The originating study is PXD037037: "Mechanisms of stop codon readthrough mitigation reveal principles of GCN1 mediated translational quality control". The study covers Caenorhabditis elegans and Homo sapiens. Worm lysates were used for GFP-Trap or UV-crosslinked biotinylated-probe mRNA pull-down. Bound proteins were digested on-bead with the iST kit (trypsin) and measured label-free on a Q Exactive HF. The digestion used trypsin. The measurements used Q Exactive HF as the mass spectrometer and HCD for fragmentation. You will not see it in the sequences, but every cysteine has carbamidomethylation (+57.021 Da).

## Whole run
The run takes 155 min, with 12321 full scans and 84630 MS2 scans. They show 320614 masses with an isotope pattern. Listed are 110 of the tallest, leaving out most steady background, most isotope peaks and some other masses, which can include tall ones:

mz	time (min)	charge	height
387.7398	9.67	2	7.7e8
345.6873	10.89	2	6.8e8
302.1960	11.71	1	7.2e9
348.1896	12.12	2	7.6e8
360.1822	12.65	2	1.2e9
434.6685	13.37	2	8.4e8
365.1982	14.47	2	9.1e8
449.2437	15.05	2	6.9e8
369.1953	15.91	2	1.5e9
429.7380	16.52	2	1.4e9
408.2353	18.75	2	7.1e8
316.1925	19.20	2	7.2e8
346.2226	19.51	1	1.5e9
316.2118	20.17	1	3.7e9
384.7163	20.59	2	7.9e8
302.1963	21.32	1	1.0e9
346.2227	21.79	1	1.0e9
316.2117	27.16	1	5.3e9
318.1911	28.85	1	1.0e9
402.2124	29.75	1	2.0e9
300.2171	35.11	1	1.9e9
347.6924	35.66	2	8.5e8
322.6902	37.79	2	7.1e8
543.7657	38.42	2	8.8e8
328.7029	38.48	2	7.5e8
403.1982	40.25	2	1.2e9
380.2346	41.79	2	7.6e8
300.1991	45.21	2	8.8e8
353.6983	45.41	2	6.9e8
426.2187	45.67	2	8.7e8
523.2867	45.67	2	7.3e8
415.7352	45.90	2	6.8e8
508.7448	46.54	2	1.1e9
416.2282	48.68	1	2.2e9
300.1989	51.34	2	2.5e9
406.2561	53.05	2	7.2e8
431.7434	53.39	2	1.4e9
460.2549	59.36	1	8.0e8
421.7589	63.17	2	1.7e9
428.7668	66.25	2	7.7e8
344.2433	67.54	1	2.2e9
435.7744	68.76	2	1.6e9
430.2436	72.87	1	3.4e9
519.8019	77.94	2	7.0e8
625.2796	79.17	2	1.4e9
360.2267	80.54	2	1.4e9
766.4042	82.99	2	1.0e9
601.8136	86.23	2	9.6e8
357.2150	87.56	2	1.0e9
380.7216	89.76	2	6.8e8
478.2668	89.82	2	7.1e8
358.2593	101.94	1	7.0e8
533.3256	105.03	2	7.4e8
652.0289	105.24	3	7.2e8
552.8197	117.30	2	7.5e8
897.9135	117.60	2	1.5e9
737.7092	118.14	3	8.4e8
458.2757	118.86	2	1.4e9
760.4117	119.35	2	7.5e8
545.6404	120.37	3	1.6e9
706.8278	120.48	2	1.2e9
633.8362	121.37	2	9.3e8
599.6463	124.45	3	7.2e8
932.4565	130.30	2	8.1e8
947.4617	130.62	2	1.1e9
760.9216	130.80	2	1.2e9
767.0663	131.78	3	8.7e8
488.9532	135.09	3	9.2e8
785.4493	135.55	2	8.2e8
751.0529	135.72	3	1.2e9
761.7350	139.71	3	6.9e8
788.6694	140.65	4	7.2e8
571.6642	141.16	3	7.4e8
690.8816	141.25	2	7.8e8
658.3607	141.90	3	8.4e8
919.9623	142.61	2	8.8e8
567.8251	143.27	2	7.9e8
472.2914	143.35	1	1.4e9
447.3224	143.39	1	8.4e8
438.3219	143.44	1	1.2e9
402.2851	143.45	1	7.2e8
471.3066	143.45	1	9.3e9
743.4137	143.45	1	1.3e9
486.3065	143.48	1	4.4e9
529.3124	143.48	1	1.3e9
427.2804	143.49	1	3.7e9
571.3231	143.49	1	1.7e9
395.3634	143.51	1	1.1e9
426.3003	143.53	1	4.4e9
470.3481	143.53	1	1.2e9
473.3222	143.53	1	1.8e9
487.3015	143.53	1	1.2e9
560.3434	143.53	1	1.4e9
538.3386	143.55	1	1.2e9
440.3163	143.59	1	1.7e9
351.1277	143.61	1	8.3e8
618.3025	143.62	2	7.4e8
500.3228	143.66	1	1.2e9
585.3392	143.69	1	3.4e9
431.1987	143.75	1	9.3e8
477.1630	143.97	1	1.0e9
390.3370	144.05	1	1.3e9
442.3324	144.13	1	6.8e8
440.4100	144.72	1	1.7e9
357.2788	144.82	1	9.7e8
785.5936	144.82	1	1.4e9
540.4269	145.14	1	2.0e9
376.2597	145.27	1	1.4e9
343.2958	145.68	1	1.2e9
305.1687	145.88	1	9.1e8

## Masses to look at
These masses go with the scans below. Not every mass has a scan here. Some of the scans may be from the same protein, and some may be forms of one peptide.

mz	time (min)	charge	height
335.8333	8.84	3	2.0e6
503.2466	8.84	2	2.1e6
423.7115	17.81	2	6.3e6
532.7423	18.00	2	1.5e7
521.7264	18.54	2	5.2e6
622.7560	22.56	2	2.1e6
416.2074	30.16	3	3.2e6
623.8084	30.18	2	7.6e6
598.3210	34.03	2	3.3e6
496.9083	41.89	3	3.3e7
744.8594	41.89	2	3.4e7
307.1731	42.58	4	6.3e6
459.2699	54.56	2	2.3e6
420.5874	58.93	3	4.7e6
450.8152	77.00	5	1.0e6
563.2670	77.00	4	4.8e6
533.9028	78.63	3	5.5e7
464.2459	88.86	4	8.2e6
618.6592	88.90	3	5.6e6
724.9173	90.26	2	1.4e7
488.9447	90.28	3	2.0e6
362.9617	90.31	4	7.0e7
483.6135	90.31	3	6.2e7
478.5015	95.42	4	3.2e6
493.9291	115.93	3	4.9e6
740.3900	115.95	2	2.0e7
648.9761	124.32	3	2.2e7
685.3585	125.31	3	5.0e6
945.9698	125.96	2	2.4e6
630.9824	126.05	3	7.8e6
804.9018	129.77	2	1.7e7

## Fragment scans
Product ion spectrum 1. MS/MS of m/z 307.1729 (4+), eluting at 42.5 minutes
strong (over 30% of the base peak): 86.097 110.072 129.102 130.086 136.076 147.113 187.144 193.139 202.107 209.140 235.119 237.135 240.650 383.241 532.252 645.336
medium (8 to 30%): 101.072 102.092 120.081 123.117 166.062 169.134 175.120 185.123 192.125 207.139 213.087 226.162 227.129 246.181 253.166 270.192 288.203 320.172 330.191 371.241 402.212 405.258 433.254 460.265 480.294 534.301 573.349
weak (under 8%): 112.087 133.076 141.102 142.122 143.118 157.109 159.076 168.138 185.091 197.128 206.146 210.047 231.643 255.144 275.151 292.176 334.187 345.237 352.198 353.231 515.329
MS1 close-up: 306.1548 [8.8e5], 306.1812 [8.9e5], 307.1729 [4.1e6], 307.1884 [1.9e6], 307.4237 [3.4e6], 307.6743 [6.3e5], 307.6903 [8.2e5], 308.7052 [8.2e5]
Proposed sequence: TIRYPDPHVK 0.99
Peak assignments: 86.097 [imm. L/I], 110.072 [imm. H], 112.087 [imm. R-NH3], 129.102 [y1-H2O+], 130.086 [y1-NH3+], 136.076 [imm. Y], 147.113 [y1+], 187.144 [a2+], 192.125 [y3++], 197.128 [b2-H2O+], 240.650 [y4++], 246.181 [y2+], 334.187 [PHV internal], 353.231 [b3-H2O+], 371.241 [b3+], 383.241 [y3+], 433.254 [IRY internal], 480.294 [y4+], 532.252 [RYPD internal], 534.301 [b4+]

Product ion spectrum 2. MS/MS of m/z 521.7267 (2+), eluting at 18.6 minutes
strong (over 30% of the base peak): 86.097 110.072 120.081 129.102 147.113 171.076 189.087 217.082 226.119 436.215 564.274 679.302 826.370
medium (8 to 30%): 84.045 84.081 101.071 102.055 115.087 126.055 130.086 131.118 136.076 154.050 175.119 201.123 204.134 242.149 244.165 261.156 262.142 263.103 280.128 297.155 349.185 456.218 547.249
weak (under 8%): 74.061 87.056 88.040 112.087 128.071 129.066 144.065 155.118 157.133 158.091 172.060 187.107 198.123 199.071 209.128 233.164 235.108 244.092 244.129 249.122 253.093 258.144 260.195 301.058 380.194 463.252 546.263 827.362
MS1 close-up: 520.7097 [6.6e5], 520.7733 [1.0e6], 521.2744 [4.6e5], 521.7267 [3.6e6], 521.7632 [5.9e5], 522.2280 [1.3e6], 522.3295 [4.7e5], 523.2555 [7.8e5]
Proposed sequence: SEFDQSSSR 0.99
Peak assignments: 84.045 [imm. E-H2O], 88.040 [imm. D], 101.071 [imm. Q], 102.055 [imm. E], 112.087 [imm. R-NH3], 120.081 [imm. F], 158.091 [y1-NH3+], 175.119 [y1+], 189.087 [a2+], 199.071 [b2-H2O+], 217.082 [b2+], 235.108 [FD-CO internal], 244.092 [DQ internal], 263.103 [FD internal], 349.185 [y3+], 436.215 [y4+], 546.263 [y5-H2O+], 547.249 [y5-NH3+], 564.274 [y5+], 679.302 [y6+], 826.370 [y7+]

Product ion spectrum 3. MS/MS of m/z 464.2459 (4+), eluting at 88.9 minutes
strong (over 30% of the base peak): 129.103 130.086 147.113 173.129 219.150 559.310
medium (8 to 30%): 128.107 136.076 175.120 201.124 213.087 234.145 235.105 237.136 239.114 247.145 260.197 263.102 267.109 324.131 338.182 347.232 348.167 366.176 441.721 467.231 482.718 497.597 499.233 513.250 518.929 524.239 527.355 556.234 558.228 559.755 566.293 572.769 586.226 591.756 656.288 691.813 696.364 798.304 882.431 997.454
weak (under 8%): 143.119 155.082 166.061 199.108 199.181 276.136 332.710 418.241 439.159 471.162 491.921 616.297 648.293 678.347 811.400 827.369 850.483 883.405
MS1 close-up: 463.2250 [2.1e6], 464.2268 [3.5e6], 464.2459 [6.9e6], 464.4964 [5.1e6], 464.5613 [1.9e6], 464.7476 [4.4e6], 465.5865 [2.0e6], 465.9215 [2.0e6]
Proposed sequence: VTVHEVFQADHM(ox)AILK 0.90
Peak assignments: 129.103 [y1-H2O+], 130.086 [y1-NH3+], 147.113 [y1+], 173.129 [a2+], 201.124 [b2+], 260.197 [y2+], 324.131 [ADH internal], 338.182 [TVH internal], 348.167 [VHE-H2O internal], 366.176 [VHE internal], 471.162 [ADHM(ox) internal], 518.929 [y13+++], 527.355 [y5-CH4SO+], 566.293 [b5+], 850.483 [y8-CH4SO+]

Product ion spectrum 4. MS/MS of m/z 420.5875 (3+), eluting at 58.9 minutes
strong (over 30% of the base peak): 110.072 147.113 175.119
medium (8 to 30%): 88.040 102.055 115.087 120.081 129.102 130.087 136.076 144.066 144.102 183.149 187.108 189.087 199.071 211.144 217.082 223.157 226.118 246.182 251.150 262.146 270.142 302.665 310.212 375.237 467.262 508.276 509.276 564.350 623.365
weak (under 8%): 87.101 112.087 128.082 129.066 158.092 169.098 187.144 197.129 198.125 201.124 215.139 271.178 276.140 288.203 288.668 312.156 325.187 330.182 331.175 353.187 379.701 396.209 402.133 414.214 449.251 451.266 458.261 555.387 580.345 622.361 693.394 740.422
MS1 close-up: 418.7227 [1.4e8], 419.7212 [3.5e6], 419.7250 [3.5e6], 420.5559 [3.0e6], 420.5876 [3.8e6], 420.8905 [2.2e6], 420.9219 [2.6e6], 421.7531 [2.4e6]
Proposed sequence: PQVAAHTPLVVK 0.99
Peak assignments: 110.072 [imm. H], 129.102 [y1-H2O+], 130.087 [y1-NH3+], 147.113 [y1+], 198.125 [a2+], 226.118 [b2+], 246.182 [y2+], 302.665 [b6++], 310.212 [PLV internal], 325.187 [b3+], 353.187 [b7++], 449.251 [b5-H2O+], 458.261 [b9++], 467.262 [b5+], 555.387 [y5+]

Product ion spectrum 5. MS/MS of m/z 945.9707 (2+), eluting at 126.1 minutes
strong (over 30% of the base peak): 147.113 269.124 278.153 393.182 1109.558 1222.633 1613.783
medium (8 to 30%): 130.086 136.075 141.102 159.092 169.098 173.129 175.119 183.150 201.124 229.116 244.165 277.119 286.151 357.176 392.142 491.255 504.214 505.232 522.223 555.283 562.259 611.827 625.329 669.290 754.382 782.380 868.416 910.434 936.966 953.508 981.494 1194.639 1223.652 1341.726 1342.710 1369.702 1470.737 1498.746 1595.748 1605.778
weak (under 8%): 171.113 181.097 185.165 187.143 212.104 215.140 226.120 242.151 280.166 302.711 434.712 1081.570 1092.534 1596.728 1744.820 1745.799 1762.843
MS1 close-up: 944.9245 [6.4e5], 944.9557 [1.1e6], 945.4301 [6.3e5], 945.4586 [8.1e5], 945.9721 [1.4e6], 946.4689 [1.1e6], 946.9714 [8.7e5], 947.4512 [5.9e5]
Proposed sequence: ERPIEENIQLFEDMK 0.99
Peak assignments: 130.086 [y1-NH3+], 147.113 [y1+], 242.151 [IQ internal], 269.124 [b2-NH3+], 277.119 [FE internal], 278.153 [y2+], 286.151 [b2+], 357.176 [ENI internal], 392.142 [FED internal], 393.182 [y3+], 434.712 [b7++], 491.255 [b8++], 504.214 [y4-H2O+], 505.232 [LFED internal], 522.223 [y4+], 555.283 [b9++], 611.827 [b10++], 625.329 [b5+], 669.290 [y5+], 782.380 [y6+], 868.416 [b7+], 910.434 [y7+], 936.966 [p-H2O++], 953.508 [a8+], 981.494 [b8+], 1081.570 [a9+], 1092.534 [b9-NH3+], 1109.558 [b9+], 1222.633 [b10+], 1369.702 [b11+], 1498.746 [b12+], 1605.778 [y13+], 1613.783 [b13+], 1744.820 [b14+]

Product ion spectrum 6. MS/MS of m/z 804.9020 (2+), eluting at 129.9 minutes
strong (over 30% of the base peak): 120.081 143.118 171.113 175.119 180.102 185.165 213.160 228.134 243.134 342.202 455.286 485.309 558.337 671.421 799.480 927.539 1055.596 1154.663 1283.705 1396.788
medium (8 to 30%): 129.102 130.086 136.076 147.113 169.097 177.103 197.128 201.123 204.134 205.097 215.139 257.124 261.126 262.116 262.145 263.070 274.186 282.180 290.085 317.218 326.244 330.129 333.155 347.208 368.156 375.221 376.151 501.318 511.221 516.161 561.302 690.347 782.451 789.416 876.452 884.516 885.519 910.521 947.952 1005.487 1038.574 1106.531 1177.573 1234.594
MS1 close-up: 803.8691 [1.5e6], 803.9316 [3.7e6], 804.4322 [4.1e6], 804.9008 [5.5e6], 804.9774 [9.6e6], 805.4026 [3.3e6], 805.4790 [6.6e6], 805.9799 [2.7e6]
Proposed sequence: VAGFGATESVEWLDK 0.99
Peak assignments: 120.081 [imm. F], 129.102 [y1-H2O+], 130.086 [y1-NH3+], 143.118 [a2+], 147.113 [y1+], 171.113 [b2+], 228.134 [b3+], 262.145 [y2+], 333.155 [AGFG internal], 375.221 [y3+], 561.302 [y4+], 690.347 [y5+], 789.416 [y6+], 876.452 [y7+], 1005.487 [y8+], 1106.531 [y9+], 1177.573 [y10+]

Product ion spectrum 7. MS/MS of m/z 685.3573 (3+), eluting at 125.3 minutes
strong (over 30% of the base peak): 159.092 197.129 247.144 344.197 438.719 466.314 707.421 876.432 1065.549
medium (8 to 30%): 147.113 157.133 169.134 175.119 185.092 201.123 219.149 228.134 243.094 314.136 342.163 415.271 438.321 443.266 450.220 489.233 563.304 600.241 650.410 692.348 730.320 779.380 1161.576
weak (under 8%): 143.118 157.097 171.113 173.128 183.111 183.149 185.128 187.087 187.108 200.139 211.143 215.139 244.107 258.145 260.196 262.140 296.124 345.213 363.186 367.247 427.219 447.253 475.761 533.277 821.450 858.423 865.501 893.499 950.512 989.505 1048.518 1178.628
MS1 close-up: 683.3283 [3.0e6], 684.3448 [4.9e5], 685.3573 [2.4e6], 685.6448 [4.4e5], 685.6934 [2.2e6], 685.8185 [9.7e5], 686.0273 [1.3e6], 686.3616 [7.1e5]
Proposed sequence: RPIVPSGWGDIPSEISTDK 0.99
Peak assignments: 147.113 [y1+], 157.097 [PS-CO internal], 159.092 [imm. W], 169.134 [VP-CO internal], 173.128 [IS-CO internal], 175.119 [b3-H2O++], 183.111 [IS-H2O internal], 183.149 [PI-CO internal], 185.092 [PS internal], 197.129 [VP internal], 201.123 [IS internal], 211.143 [PI internal], 244.107 [GW internal], 262.140 [y2+], 296.124 [PSE-H2O internal], 314.136 [PSE internal], 363.186 [y3+], 367.247 [b3+], 427.219 [IPSE internal], 438.321 [a4+], 438.719 [y8++], 447.253 [b8++], 450.220 [y4+], 466.314 [b4+], 475.761 [b9++], 533.277 [b10++], 563.304 [y5+], 600.241 [PSGWGD internal], 692.348 [y6+], 707.421 [b7+], 779.380 [y7+], 858.423 [y8-H2O+], 865.501 [a8+], 876.432 [y8+], 893.499 [b8+], 1048.518 [b10-NH3+], 1065.549 [b10+], 1178.628 [b11+]

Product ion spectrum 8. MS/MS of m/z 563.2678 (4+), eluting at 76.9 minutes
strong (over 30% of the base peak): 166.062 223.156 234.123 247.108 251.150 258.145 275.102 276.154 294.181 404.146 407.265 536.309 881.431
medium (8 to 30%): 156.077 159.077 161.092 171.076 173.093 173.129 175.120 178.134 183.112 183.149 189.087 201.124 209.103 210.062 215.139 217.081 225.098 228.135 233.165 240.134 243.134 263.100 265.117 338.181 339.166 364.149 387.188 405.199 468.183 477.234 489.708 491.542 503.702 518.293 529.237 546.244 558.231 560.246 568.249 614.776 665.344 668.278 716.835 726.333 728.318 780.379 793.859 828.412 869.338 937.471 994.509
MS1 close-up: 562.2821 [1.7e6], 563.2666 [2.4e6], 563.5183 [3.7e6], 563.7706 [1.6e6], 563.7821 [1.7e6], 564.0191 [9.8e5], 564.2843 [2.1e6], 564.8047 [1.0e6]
Proposed sequence: LHSTAGNHN(deam)DAHLTDFIEEK 0.85; alternatively LHSTAGN(deam)HNDAHLTDFIEEK 0.10
Peak assignments (first sequence): 223.156 [a2+], 251.150 [b2+], 258.145 [y2-H2O+], 276.154 [y2+], 338.181 [b3+], 364.149 [TDF internal], 387.188 [y3-H2O+], 405.199 [y3+], 477.234 [LTDF internal], 529.237 [b15+++], 560.246 [b11++], 665.344 [y5+], 716.835 [y12++], 780.379 [y6+], 881.431 [y7+], 994.509 [y8+]

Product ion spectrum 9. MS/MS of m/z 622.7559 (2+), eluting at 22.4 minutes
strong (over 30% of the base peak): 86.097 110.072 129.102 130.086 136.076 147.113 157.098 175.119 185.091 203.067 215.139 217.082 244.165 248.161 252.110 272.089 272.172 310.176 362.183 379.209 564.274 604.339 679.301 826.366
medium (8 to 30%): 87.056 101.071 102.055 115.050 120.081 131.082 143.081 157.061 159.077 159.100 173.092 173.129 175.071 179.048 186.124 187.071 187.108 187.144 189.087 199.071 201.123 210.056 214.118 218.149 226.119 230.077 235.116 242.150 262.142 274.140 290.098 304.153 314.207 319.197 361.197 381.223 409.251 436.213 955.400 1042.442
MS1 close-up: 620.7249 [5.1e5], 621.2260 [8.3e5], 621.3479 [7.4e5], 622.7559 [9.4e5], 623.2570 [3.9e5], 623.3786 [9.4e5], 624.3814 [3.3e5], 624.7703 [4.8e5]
Compared with scan 2, the neutral mass is about 202.06 Da heavier. Shared peaks include scan 2's y1+, y4+, y5+, y6+ and y7+.
Proposed sequence: SDSEFDQSSSR 0.99
Peak assignments: 101.071 [imm. Q], 102.055 [imm. E], 120.081 [imm. F], 175.071 [a2+], 175.119 [y1+], 203.067 [b2+], 272.089 [b3-H2O+], 290.098 [b3+], 436.213 [y4+], 564.274 [y5+], 679.301 [y6+], 826.366 [y7+], 955.400 [y8+], 1042.442 [y9+]

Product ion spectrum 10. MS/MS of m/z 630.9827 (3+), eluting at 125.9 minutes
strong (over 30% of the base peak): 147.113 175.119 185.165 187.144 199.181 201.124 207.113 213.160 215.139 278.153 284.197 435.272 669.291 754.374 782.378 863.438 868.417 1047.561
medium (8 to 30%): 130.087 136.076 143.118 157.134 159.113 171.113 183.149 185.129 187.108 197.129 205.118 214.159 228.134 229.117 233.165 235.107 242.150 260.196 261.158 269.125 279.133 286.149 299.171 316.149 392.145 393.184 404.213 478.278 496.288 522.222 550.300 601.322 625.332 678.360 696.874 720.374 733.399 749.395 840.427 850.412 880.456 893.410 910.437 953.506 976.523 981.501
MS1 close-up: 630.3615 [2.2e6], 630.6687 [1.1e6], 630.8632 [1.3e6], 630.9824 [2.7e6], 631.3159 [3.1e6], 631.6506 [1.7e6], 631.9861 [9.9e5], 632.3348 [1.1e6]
The same neutral mass as scan 5, at another charge and at about the same time. Shared peaks include that scan's b8+, y1+, y2+, y3+, y4+, y5+, y6+ and y7+.
Proposed sequence: ERPIEENIQLFEDMK 0.99
Peak assignments: 130.087 [y1-NH3+], 147.113 [y1+], 269.125 [b2-NH3+], 278.153 [y2+], 286.149 [b2+], 392.145 [FED internal], 393.184 [y3+], 478.278 [b4-H2O+], 496.288 [b4+], 522.222 [y4+], 625.332 [b5+], 669.291 [y5+], 754.374 [b6+], 782.378 [y6+], 840.427 [a7+], 850.412 [b7-H2O+], 868.417 [b7+], 893.410 [y7-NH3+], 910.437 [y7+], 953.506 [a8+], 981.501 [b8+]

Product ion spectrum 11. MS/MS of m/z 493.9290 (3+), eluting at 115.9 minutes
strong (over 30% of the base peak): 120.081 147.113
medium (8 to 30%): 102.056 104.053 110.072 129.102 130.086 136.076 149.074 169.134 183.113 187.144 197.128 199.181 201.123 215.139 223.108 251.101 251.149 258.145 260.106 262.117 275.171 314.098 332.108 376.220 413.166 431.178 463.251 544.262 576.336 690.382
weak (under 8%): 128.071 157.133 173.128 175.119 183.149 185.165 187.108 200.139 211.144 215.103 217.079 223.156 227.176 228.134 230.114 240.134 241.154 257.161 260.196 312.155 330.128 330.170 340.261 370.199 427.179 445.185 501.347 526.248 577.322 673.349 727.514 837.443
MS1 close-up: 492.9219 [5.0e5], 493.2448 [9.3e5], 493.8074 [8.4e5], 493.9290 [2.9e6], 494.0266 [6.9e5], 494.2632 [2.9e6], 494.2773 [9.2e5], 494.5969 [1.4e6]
Proposed sequence: VN(deam)DTIVFNISTQK 0.98
Peak assignments: 120.081 [imm. F], 129.102 [y1-H2O+], 130.086 [y1-NH3+], 147.113 [y1+], 173.128 [IS-CO internal], 183.113 [IS-H2O internal], 187.108 [a2+], 187.144 [TI-CO internal], 197.128 [TI-H2O internal], 200.139 [NI-CO internal], 201.123 [IS internal], 215.103 [b2+], 215.139 [TI internal], 228.134 [NI internal], 230.114 [TQ internal], 257.161 [y2-H2O+], 258.145 [y2-NH3+], 262.117 [FN internal], 275.171 [y2+], 314.098 [N(deam)DT-H2O internal], 330.128 [b3+], 332.108 [N(deam)DT internal], 376.220 [y3+], 413.166 [b4-H2O+], 431.178 [b4+], 463.251 [y4+], 526.248 [b5-H2O+], 544.262 [b5+], 576.336 [y5+], 673.349 [y6-NH3+], 690.382 [y6+], 837.443 [y7+]

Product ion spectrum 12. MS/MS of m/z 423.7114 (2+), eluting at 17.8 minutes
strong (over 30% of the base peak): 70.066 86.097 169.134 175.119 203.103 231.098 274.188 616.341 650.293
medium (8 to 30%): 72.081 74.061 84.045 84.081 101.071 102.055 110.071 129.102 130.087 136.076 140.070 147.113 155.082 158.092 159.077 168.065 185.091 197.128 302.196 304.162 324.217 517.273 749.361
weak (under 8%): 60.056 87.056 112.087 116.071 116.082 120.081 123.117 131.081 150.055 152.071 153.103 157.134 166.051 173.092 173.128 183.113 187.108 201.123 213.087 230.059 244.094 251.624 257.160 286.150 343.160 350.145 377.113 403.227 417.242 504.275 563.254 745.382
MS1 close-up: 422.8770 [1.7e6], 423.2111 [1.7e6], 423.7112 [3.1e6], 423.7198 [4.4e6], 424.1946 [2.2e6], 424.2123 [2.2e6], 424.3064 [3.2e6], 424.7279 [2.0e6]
Proposed sequence: PVSCEVR 0.99
Peak assignments: 70.066 [imm. P], 72.081 [imm. V], 84.045 [imm. E-H2O], 102.055 [imm. E], 112.087 [imm. R-NH3], 158.092 [y1-NH3+], 169.134 [a2+], 175.119 [y1+], 187.108 [VS internal], 197.128 [b2+], 257.160 [y2-NH3+], 274.188 [y2+], 377.113 [SCE internal], 403.227 [y3+], 650.293 [y5+], 749.361 [y6+]

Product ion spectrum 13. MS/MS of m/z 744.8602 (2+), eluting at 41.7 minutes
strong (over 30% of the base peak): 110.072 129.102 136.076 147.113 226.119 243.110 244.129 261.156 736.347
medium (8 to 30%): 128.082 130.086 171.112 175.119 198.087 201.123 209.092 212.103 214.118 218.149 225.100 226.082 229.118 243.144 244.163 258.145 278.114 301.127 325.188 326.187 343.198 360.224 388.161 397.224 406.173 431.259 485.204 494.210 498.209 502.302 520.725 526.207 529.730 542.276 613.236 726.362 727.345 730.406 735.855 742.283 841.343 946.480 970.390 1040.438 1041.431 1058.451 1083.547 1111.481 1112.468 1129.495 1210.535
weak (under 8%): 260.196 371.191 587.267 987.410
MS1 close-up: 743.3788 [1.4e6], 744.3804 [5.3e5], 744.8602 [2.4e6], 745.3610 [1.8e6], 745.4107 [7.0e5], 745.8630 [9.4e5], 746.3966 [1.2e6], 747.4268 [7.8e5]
Proposed sequence: QNYHSEVEAAVNK 0.99
Peak assignments: 110.072 [imm. H], 129.102 [y1-H2O+], 130.086 [y1-NH3+], 136.076 [imm. Y], 147.113 [y1+], 171.112 [AV internal], 201.123 [EV-CO internal], 214.118 [VN internal], 225.100 [b2-H2O+], 226.082 [b2-NH3+], 229.118 [EV internal], 243.110 [b2+], 243.144 [y2-H2O+], 244.129 [y2-NH3+], 261.156 [y2+], 278.114 [NY internal], 301.127 [YH internal], 343.198 [y3-NH3+], 360.224 [y3+], 371.191 [VEAA internal], 388.161 [b3-H2O+], 406.173 [b3+], 431.259 [y4+], 485.204 [b8-H2O++], 494.210 [b8++], 502.302 [y5+], 520.725 [b9-H2O++], 526.207 [b4-NH3+], 529.730 [b9++], 542.276 [y10++], 613.236 [b5-NH3+], 730.406 [y7+], 735.855 [p-H2O++], 736.347 [p-NH3++], 742.283 [b6-NH3+], 841.343 [b7-NH3+], 946.480 [y9+], 970.390 [b8-NH3+], 987.410 [b8+], 1040.438 [b9-H2O+], 1041.431 [b9-NH3+], 1058.451 [b9+], 1083.547 [y10+], 1111.481 [b10-H2O+], 1112.468 [b10-NH3+], 1129.495 [b10+], 1210.535 [b11-H2O+]

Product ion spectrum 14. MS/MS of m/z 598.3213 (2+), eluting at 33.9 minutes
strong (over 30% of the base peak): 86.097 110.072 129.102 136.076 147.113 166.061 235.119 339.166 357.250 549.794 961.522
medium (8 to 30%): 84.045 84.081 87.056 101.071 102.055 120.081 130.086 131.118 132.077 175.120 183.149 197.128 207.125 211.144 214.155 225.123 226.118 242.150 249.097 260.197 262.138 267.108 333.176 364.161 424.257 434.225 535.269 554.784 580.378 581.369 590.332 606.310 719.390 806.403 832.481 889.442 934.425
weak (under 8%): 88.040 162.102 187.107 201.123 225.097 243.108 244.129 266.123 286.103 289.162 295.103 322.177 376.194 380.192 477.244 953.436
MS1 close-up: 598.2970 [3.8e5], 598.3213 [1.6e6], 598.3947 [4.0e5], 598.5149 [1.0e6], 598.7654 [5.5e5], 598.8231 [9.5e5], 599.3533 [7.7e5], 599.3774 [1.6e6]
Proposed sequence: PHEILATTADK 0.99
Peak assignments: 84.045 [imm. E-H2O], 84.081 [imm. K-NH3], 86.097 [imm. L/I], 88.040 [imm. D], 102.055 [imm. E], 110.072 [imm. H], 129.102 [y1-H2O+], 130.086 [y1-NH3+], 147.113 [y1+], 207.125 [a2+], 235.119 [b2+], 244.129 [y2-H2O+], 249.097 [HE-H2O internal], 262.138 [y2+], 267.108 [HE internal], 322.177 [b6-H2O++], 333.176 [y3+], 364.161 [b3+], 380.192 [HEI internal], 434.225 [y4+], 477.244 [b4+], 535.269 [y5+], 549.794 [y10++], 590.332 [b5+], 606.310 [y6+], 719.390 [y7+], 832.481 [y8+], 961.522 [y9+]

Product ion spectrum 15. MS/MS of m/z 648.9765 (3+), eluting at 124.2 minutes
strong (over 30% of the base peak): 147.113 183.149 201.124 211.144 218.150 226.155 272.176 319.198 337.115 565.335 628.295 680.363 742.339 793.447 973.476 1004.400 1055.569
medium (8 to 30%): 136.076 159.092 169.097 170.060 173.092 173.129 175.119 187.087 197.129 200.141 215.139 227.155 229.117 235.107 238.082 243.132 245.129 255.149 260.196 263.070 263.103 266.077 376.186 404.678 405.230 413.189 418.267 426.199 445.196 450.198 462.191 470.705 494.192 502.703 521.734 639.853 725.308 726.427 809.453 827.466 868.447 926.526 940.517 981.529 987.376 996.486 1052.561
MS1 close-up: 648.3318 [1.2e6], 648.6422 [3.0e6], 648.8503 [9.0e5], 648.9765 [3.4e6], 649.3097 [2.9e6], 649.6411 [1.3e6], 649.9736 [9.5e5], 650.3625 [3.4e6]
Proposed sequence: no confident match
Several fragments fit a peptide of similar m/z: KPTADDNM(ox)DFLDFVTAK (3+, m/z 648.64): 147.113 [y1+], 218.150 [y2+], 226.155 [b2+], 319.198 [y3+], 418.267 [y4+], 565.335 [y5+], 628.295 [b6+], 680.363 [y6+], 742.339 [b7+], 793.447 [y7+], 940.517 [y8+], 1004.400 [b9+]

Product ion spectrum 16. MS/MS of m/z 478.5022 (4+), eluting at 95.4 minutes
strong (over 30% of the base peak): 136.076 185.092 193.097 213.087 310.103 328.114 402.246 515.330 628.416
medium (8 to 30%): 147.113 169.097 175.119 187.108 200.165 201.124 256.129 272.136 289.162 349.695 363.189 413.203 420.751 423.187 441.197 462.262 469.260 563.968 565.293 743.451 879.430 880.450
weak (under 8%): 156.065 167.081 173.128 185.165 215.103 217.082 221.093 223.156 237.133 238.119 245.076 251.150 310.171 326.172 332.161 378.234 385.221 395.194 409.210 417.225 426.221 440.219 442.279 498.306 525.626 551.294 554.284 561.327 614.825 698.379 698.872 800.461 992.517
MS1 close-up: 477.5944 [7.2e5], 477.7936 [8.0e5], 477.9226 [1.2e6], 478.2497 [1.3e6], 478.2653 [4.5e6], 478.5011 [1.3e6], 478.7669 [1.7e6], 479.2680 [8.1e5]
Proposed sequence: GYDELIRDHIHVVSEK with an M+1 precursor 0.65
Peak assignments: 136.076 [imm. Y], 147.113 [y1+], 193.097 [a2+], 221.093 [b2+], 349.695 [y6++], 363.189 [y3+], 385.221 [IRD internal], 462.262 [y4+], 498.306 [LIRD internal], 525.626 [y13+++], 561.327 [y5+], 563.968 [y14+++], 698.379 [y6+]

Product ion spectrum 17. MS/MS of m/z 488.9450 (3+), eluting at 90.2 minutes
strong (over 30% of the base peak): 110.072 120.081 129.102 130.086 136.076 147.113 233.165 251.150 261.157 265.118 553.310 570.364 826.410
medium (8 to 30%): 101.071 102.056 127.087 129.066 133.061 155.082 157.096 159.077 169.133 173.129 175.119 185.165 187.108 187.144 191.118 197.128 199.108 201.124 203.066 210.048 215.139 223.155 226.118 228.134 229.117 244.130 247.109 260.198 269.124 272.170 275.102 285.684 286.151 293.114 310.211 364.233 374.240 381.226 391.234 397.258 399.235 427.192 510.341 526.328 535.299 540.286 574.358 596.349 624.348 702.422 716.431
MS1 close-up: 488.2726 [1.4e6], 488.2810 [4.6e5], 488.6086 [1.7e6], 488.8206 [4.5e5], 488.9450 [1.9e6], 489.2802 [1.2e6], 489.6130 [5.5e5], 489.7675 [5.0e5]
Proposed sequence: no peptide assigned

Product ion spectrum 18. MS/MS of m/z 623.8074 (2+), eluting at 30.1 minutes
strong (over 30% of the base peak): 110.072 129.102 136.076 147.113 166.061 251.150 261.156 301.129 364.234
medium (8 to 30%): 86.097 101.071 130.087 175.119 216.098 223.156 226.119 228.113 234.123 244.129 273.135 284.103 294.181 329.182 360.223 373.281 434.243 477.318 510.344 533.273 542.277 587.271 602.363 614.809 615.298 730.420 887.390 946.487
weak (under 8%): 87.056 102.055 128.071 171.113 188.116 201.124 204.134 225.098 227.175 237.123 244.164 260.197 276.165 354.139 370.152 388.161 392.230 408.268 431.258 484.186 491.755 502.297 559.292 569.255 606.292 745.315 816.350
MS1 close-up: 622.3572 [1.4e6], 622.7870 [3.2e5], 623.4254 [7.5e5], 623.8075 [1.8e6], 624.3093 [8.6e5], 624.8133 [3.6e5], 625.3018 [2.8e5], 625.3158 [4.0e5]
Against scan 13, this peptide measures about 242.11 Da lighter. Shared peaks include that scan's y1+, y2+, y3+, y4+, y5+, y7+, y9+ and y10++. Shifted by that mass: that scan's b8+ to 745.315 (b6+ here), b9+ to 816.350 (b7+ here), b10+ to 887.390 (b8+ here).
Proposed sequence: YHSEVEAAVNK 0.99
Peak assignments: 87.056 [imm. N], 102.055 [imm. E], 110.072 [imm. H], 129.102 [y1-H2O+], 130.087 [y1-NH3+], 136.076 [imm. Y], 147.113 [y1+], 171.113 [AV internal], 225.098 [HS internal], 244.129 [y2-NH3+], 261.156 [y2+], 273.135 [a2+], 301.129 [b2+], 354.139 [HSE internal], 360.223 [y3+], 370.152 [b3-H2O+], 388.161 [b3+], 431.258 [y4+], 502.297 [y5+], 533.273 [y10-H2O++], 542.277 [y10++], 614.809 [p-H2O++], 615.298 [p-NH3++], 730.420 [y7+], 745.315 [b6+], 816.350 [b7+], 887.390 [b8+], 946.487 [y9+]

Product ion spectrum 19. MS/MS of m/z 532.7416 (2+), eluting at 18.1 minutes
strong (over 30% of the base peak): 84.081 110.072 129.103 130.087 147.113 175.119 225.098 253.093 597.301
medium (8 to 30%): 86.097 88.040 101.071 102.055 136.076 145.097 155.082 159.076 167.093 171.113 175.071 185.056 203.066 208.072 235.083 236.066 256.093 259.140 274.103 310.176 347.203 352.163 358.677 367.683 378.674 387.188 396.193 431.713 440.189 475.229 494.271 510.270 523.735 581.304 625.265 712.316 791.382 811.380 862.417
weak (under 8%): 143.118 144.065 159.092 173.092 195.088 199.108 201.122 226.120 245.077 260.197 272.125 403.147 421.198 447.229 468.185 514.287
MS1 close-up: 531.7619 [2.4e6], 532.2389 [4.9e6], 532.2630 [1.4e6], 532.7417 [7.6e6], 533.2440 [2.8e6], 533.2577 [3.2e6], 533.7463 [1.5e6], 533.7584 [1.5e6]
Proposed sequence: unassigned

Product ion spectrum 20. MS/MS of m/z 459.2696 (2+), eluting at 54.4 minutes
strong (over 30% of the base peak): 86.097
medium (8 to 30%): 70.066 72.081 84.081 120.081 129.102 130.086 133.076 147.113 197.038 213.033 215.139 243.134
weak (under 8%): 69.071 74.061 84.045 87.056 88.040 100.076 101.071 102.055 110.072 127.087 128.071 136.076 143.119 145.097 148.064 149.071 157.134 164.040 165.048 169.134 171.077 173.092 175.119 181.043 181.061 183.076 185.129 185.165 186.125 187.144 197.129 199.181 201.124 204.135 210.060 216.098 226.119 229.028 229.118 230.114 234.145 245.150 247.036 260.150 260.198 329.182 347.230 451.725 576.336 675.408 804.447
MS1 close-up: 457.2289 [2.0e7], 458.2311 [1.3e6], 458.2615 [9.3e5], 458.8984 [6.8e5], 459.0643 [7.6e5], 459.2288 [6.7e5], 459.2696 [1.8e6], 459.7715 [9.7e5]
Proposed sequence: IEVTQLSK 0.99
Peak assignments: 72.081 [imm. V], 74.061 [imm. T], 84.045 [imm. E-H2O], 84.081 [imm. K-NH3], 86.097 [imm. L/I], 101.071 [imm. Q], 102.055 [imm. E], 129.102 [y1-H2O+], 130.086 [y1-NH3+], 147.113 [y1+], 215.139 [a2+], 234.145 [y2+], 243.134 [b2+], 329.182 [VTQ internal], 347.230 [y3+], 576.336 [y5+], 675.408 [y6+], 804.447 [y7+]

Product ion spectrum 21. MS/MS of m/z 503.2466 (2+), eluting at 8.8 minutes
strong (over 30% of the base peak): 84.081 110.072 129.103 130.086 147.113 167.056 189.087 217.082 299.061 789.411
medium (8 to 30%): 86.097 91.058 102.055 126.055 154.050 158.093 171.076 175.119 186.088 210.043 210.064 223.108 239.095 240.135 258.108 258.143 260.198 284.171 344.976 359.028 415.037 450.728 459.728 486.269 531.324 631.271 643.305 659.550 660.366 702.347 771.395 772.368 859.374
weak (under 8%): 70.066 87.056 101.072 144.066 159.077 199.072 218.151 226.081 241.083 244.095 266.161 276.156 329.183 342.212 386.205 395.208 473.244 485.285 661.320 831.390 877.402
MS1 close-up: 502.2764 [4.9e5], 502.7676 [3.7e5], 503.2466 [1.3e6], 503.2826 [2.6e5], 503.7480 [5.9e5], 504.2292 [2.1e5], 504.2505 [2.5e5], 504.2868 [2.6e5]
Proposed sequence: SEEERVEK 0.99
Peak assignments: 84.081 [imm. K-NH3], 102.055 [imm. E], 129.103 [y1-H2O+], 130.086 [y1-NH3+], 147.113 [y1+], 189.087 [a2+], 199.072 [b2-H2O+], 217.082 [b2+], 258.143 [y2-H2O+], 266.161 [y4++], 276.156 [y2+], 386.205 [y6-H2O++], 395.208 [y6++], 450.728 [y7-H2O++], 459.728 [y7++], 531.324 [y4+], 631.271 [b5+], 660.366 [y5+], 771.395 [y6-H2O+], 789.411 [y6+], 859.374 [b7+]

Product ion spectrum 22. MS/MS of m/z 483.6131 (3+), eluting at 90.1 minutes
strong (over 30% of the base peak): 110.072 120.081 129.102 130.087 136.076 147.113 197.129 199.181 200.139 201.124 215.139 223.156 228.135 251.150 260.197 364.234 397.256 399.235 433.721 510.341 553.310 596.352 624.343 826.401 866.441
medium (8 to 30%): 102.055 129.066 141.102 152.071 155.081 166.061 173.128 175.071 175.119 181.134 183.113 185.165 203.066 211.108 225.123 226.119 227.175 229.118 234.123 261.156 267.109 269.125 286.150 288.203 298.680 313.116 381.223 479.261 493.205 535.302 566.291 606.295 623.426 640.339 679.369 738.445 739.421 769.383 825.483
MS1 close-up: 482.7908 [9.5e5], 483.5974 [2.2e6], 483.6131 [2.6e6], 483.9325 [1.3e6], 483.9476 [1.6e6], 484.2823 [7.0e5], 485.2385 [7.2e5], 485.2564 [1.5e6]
Proposed sequence: ERLPGASDIIHIK 0.99
Peak assignments: 102.055 [a1+], 110.072 [imm. H], 129.102 [y1-H2O+], 130.087 [y1-NH3+], 147.113 [y1+], 226.119 [PGA internal], 260.197 [y2+], 269.125 [b2-NH3+], 286.150 [b2+], 364.234 [IIH internal], 381.223 [b3-H2O+], 397.256 [y3+], 399.235 [b3+], 479.261 [b4-NH3+], 510.341 [y4+], 535.302 [b5-H2O+], 553.310 [b5+], 596.352 [a6+], 623.426 [y5+], 624.343 [b6+], 738.445 [y6+], 825.483 [y7+], 826.401 [b8+]

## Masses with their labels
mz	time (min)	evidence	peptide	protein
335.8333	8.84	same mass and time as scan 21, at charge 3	SEEERVEK	agl-1
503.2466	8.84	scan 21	SEEERVEK	agl-1
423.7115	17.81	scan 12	PVSCEVR	qars-1
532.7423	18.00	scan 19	unknown	-
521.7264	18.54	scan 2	SEFDQSSSR	ain-2
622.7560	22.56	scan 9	SDSEFDQSSSR	ain-2
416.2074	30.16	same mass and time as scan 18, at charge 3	YHSEVEAAVNK	ftn-2
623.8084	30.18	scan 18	YHSEVEAAVNK	ftn-2
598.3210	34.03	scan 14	PHEILATTADK	plag-15
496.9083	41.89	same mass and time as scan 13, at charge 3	QNYHSEVEAAVNK	ftn-2
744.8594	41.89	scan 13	QNYHSEVEAAVNK	ftn-2
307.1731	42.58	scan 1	TIRYPDPHVK	rps-4
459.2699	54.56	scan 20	IEVTQLSK	ain-2
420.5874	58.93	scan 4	PQVAAHTPLVVK	qars-1
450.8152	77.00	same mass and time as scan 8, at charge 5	LHSTAGNHN(deam)DAHLTDFIEEK (site uncertain)	ftn-2
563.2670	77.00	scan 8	LHSTAGNHN(deam)DAHLTDFIEEK (site uncertain)	ftn-2
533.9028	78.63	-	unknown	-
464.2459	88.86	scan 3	VTVHEVFQADHM(ox)AILK	plag-15
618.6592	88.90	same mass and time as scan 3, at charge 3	VTVHEVFQADHM(ox)AILK	plag-15
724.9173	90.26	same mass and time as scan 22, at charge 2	ERLPGASDIIHIK	rps-4
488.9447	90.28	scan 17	unknown	-
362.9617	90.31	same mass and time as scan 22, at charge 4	ERLPGASDIIHIK	rps-4
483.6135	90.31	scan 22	ERLPGASDIIHIK	rps-4
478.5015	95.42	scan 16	GYDELIRDHIHVVSEK with an M+1 precursor (uncertain)	agl-1, if the peptide is right
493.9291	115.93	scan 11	VN(deam)DTIVFNISTQK	rps-4
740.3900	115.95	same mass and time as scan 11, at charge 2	VN(deam)DTIVFNISTQK	rps-4
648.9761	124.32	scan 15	unknown	-
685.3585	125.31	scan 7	RPIVPSGWGDIPSEISTDK	ain-2
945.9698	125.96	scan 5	ERPIEENIQLFEDMK	qars-1
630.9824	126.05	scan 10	ERPIEENIQLFEDMK	qars-1
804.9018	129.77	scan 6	VAGFGATESVEWLDK	plag-15

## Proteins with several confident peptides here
- Scans 1, 11 and 22: 3 peptides of Small ribosomal subunit protein eS4 (rps-4, Q9N3X2). These scans cover residues 145-167 and 198-210 of its 259 residues.
- Scans 2, 7, 9 and 20: 4 peptides of ALG-1 (ain-2, H2KY58). These scans cover residues 401-430 and 661-668 of its 748 residues.
- Scans 3, 6 and 14: 3 peptides of PhosphoLipase A2 Group (plag-15, Q21515). These scans cover residues 112-126, 279-289 and 386-401 of its 417 residues.
- Scans 4, 5, 10 and 12: 3 peptides of Probable glutamine--tRNA ligase (qars-1, O62431). These scans cover residues 60-71, 383-397 and 693-699 of its 786 residues.
- Scans 8, 13 and 18: 3 peptides of Ferritin (ftn-2, Q9TYS3). These scans cover residues 6-18 and 113-132 of its 170 residues.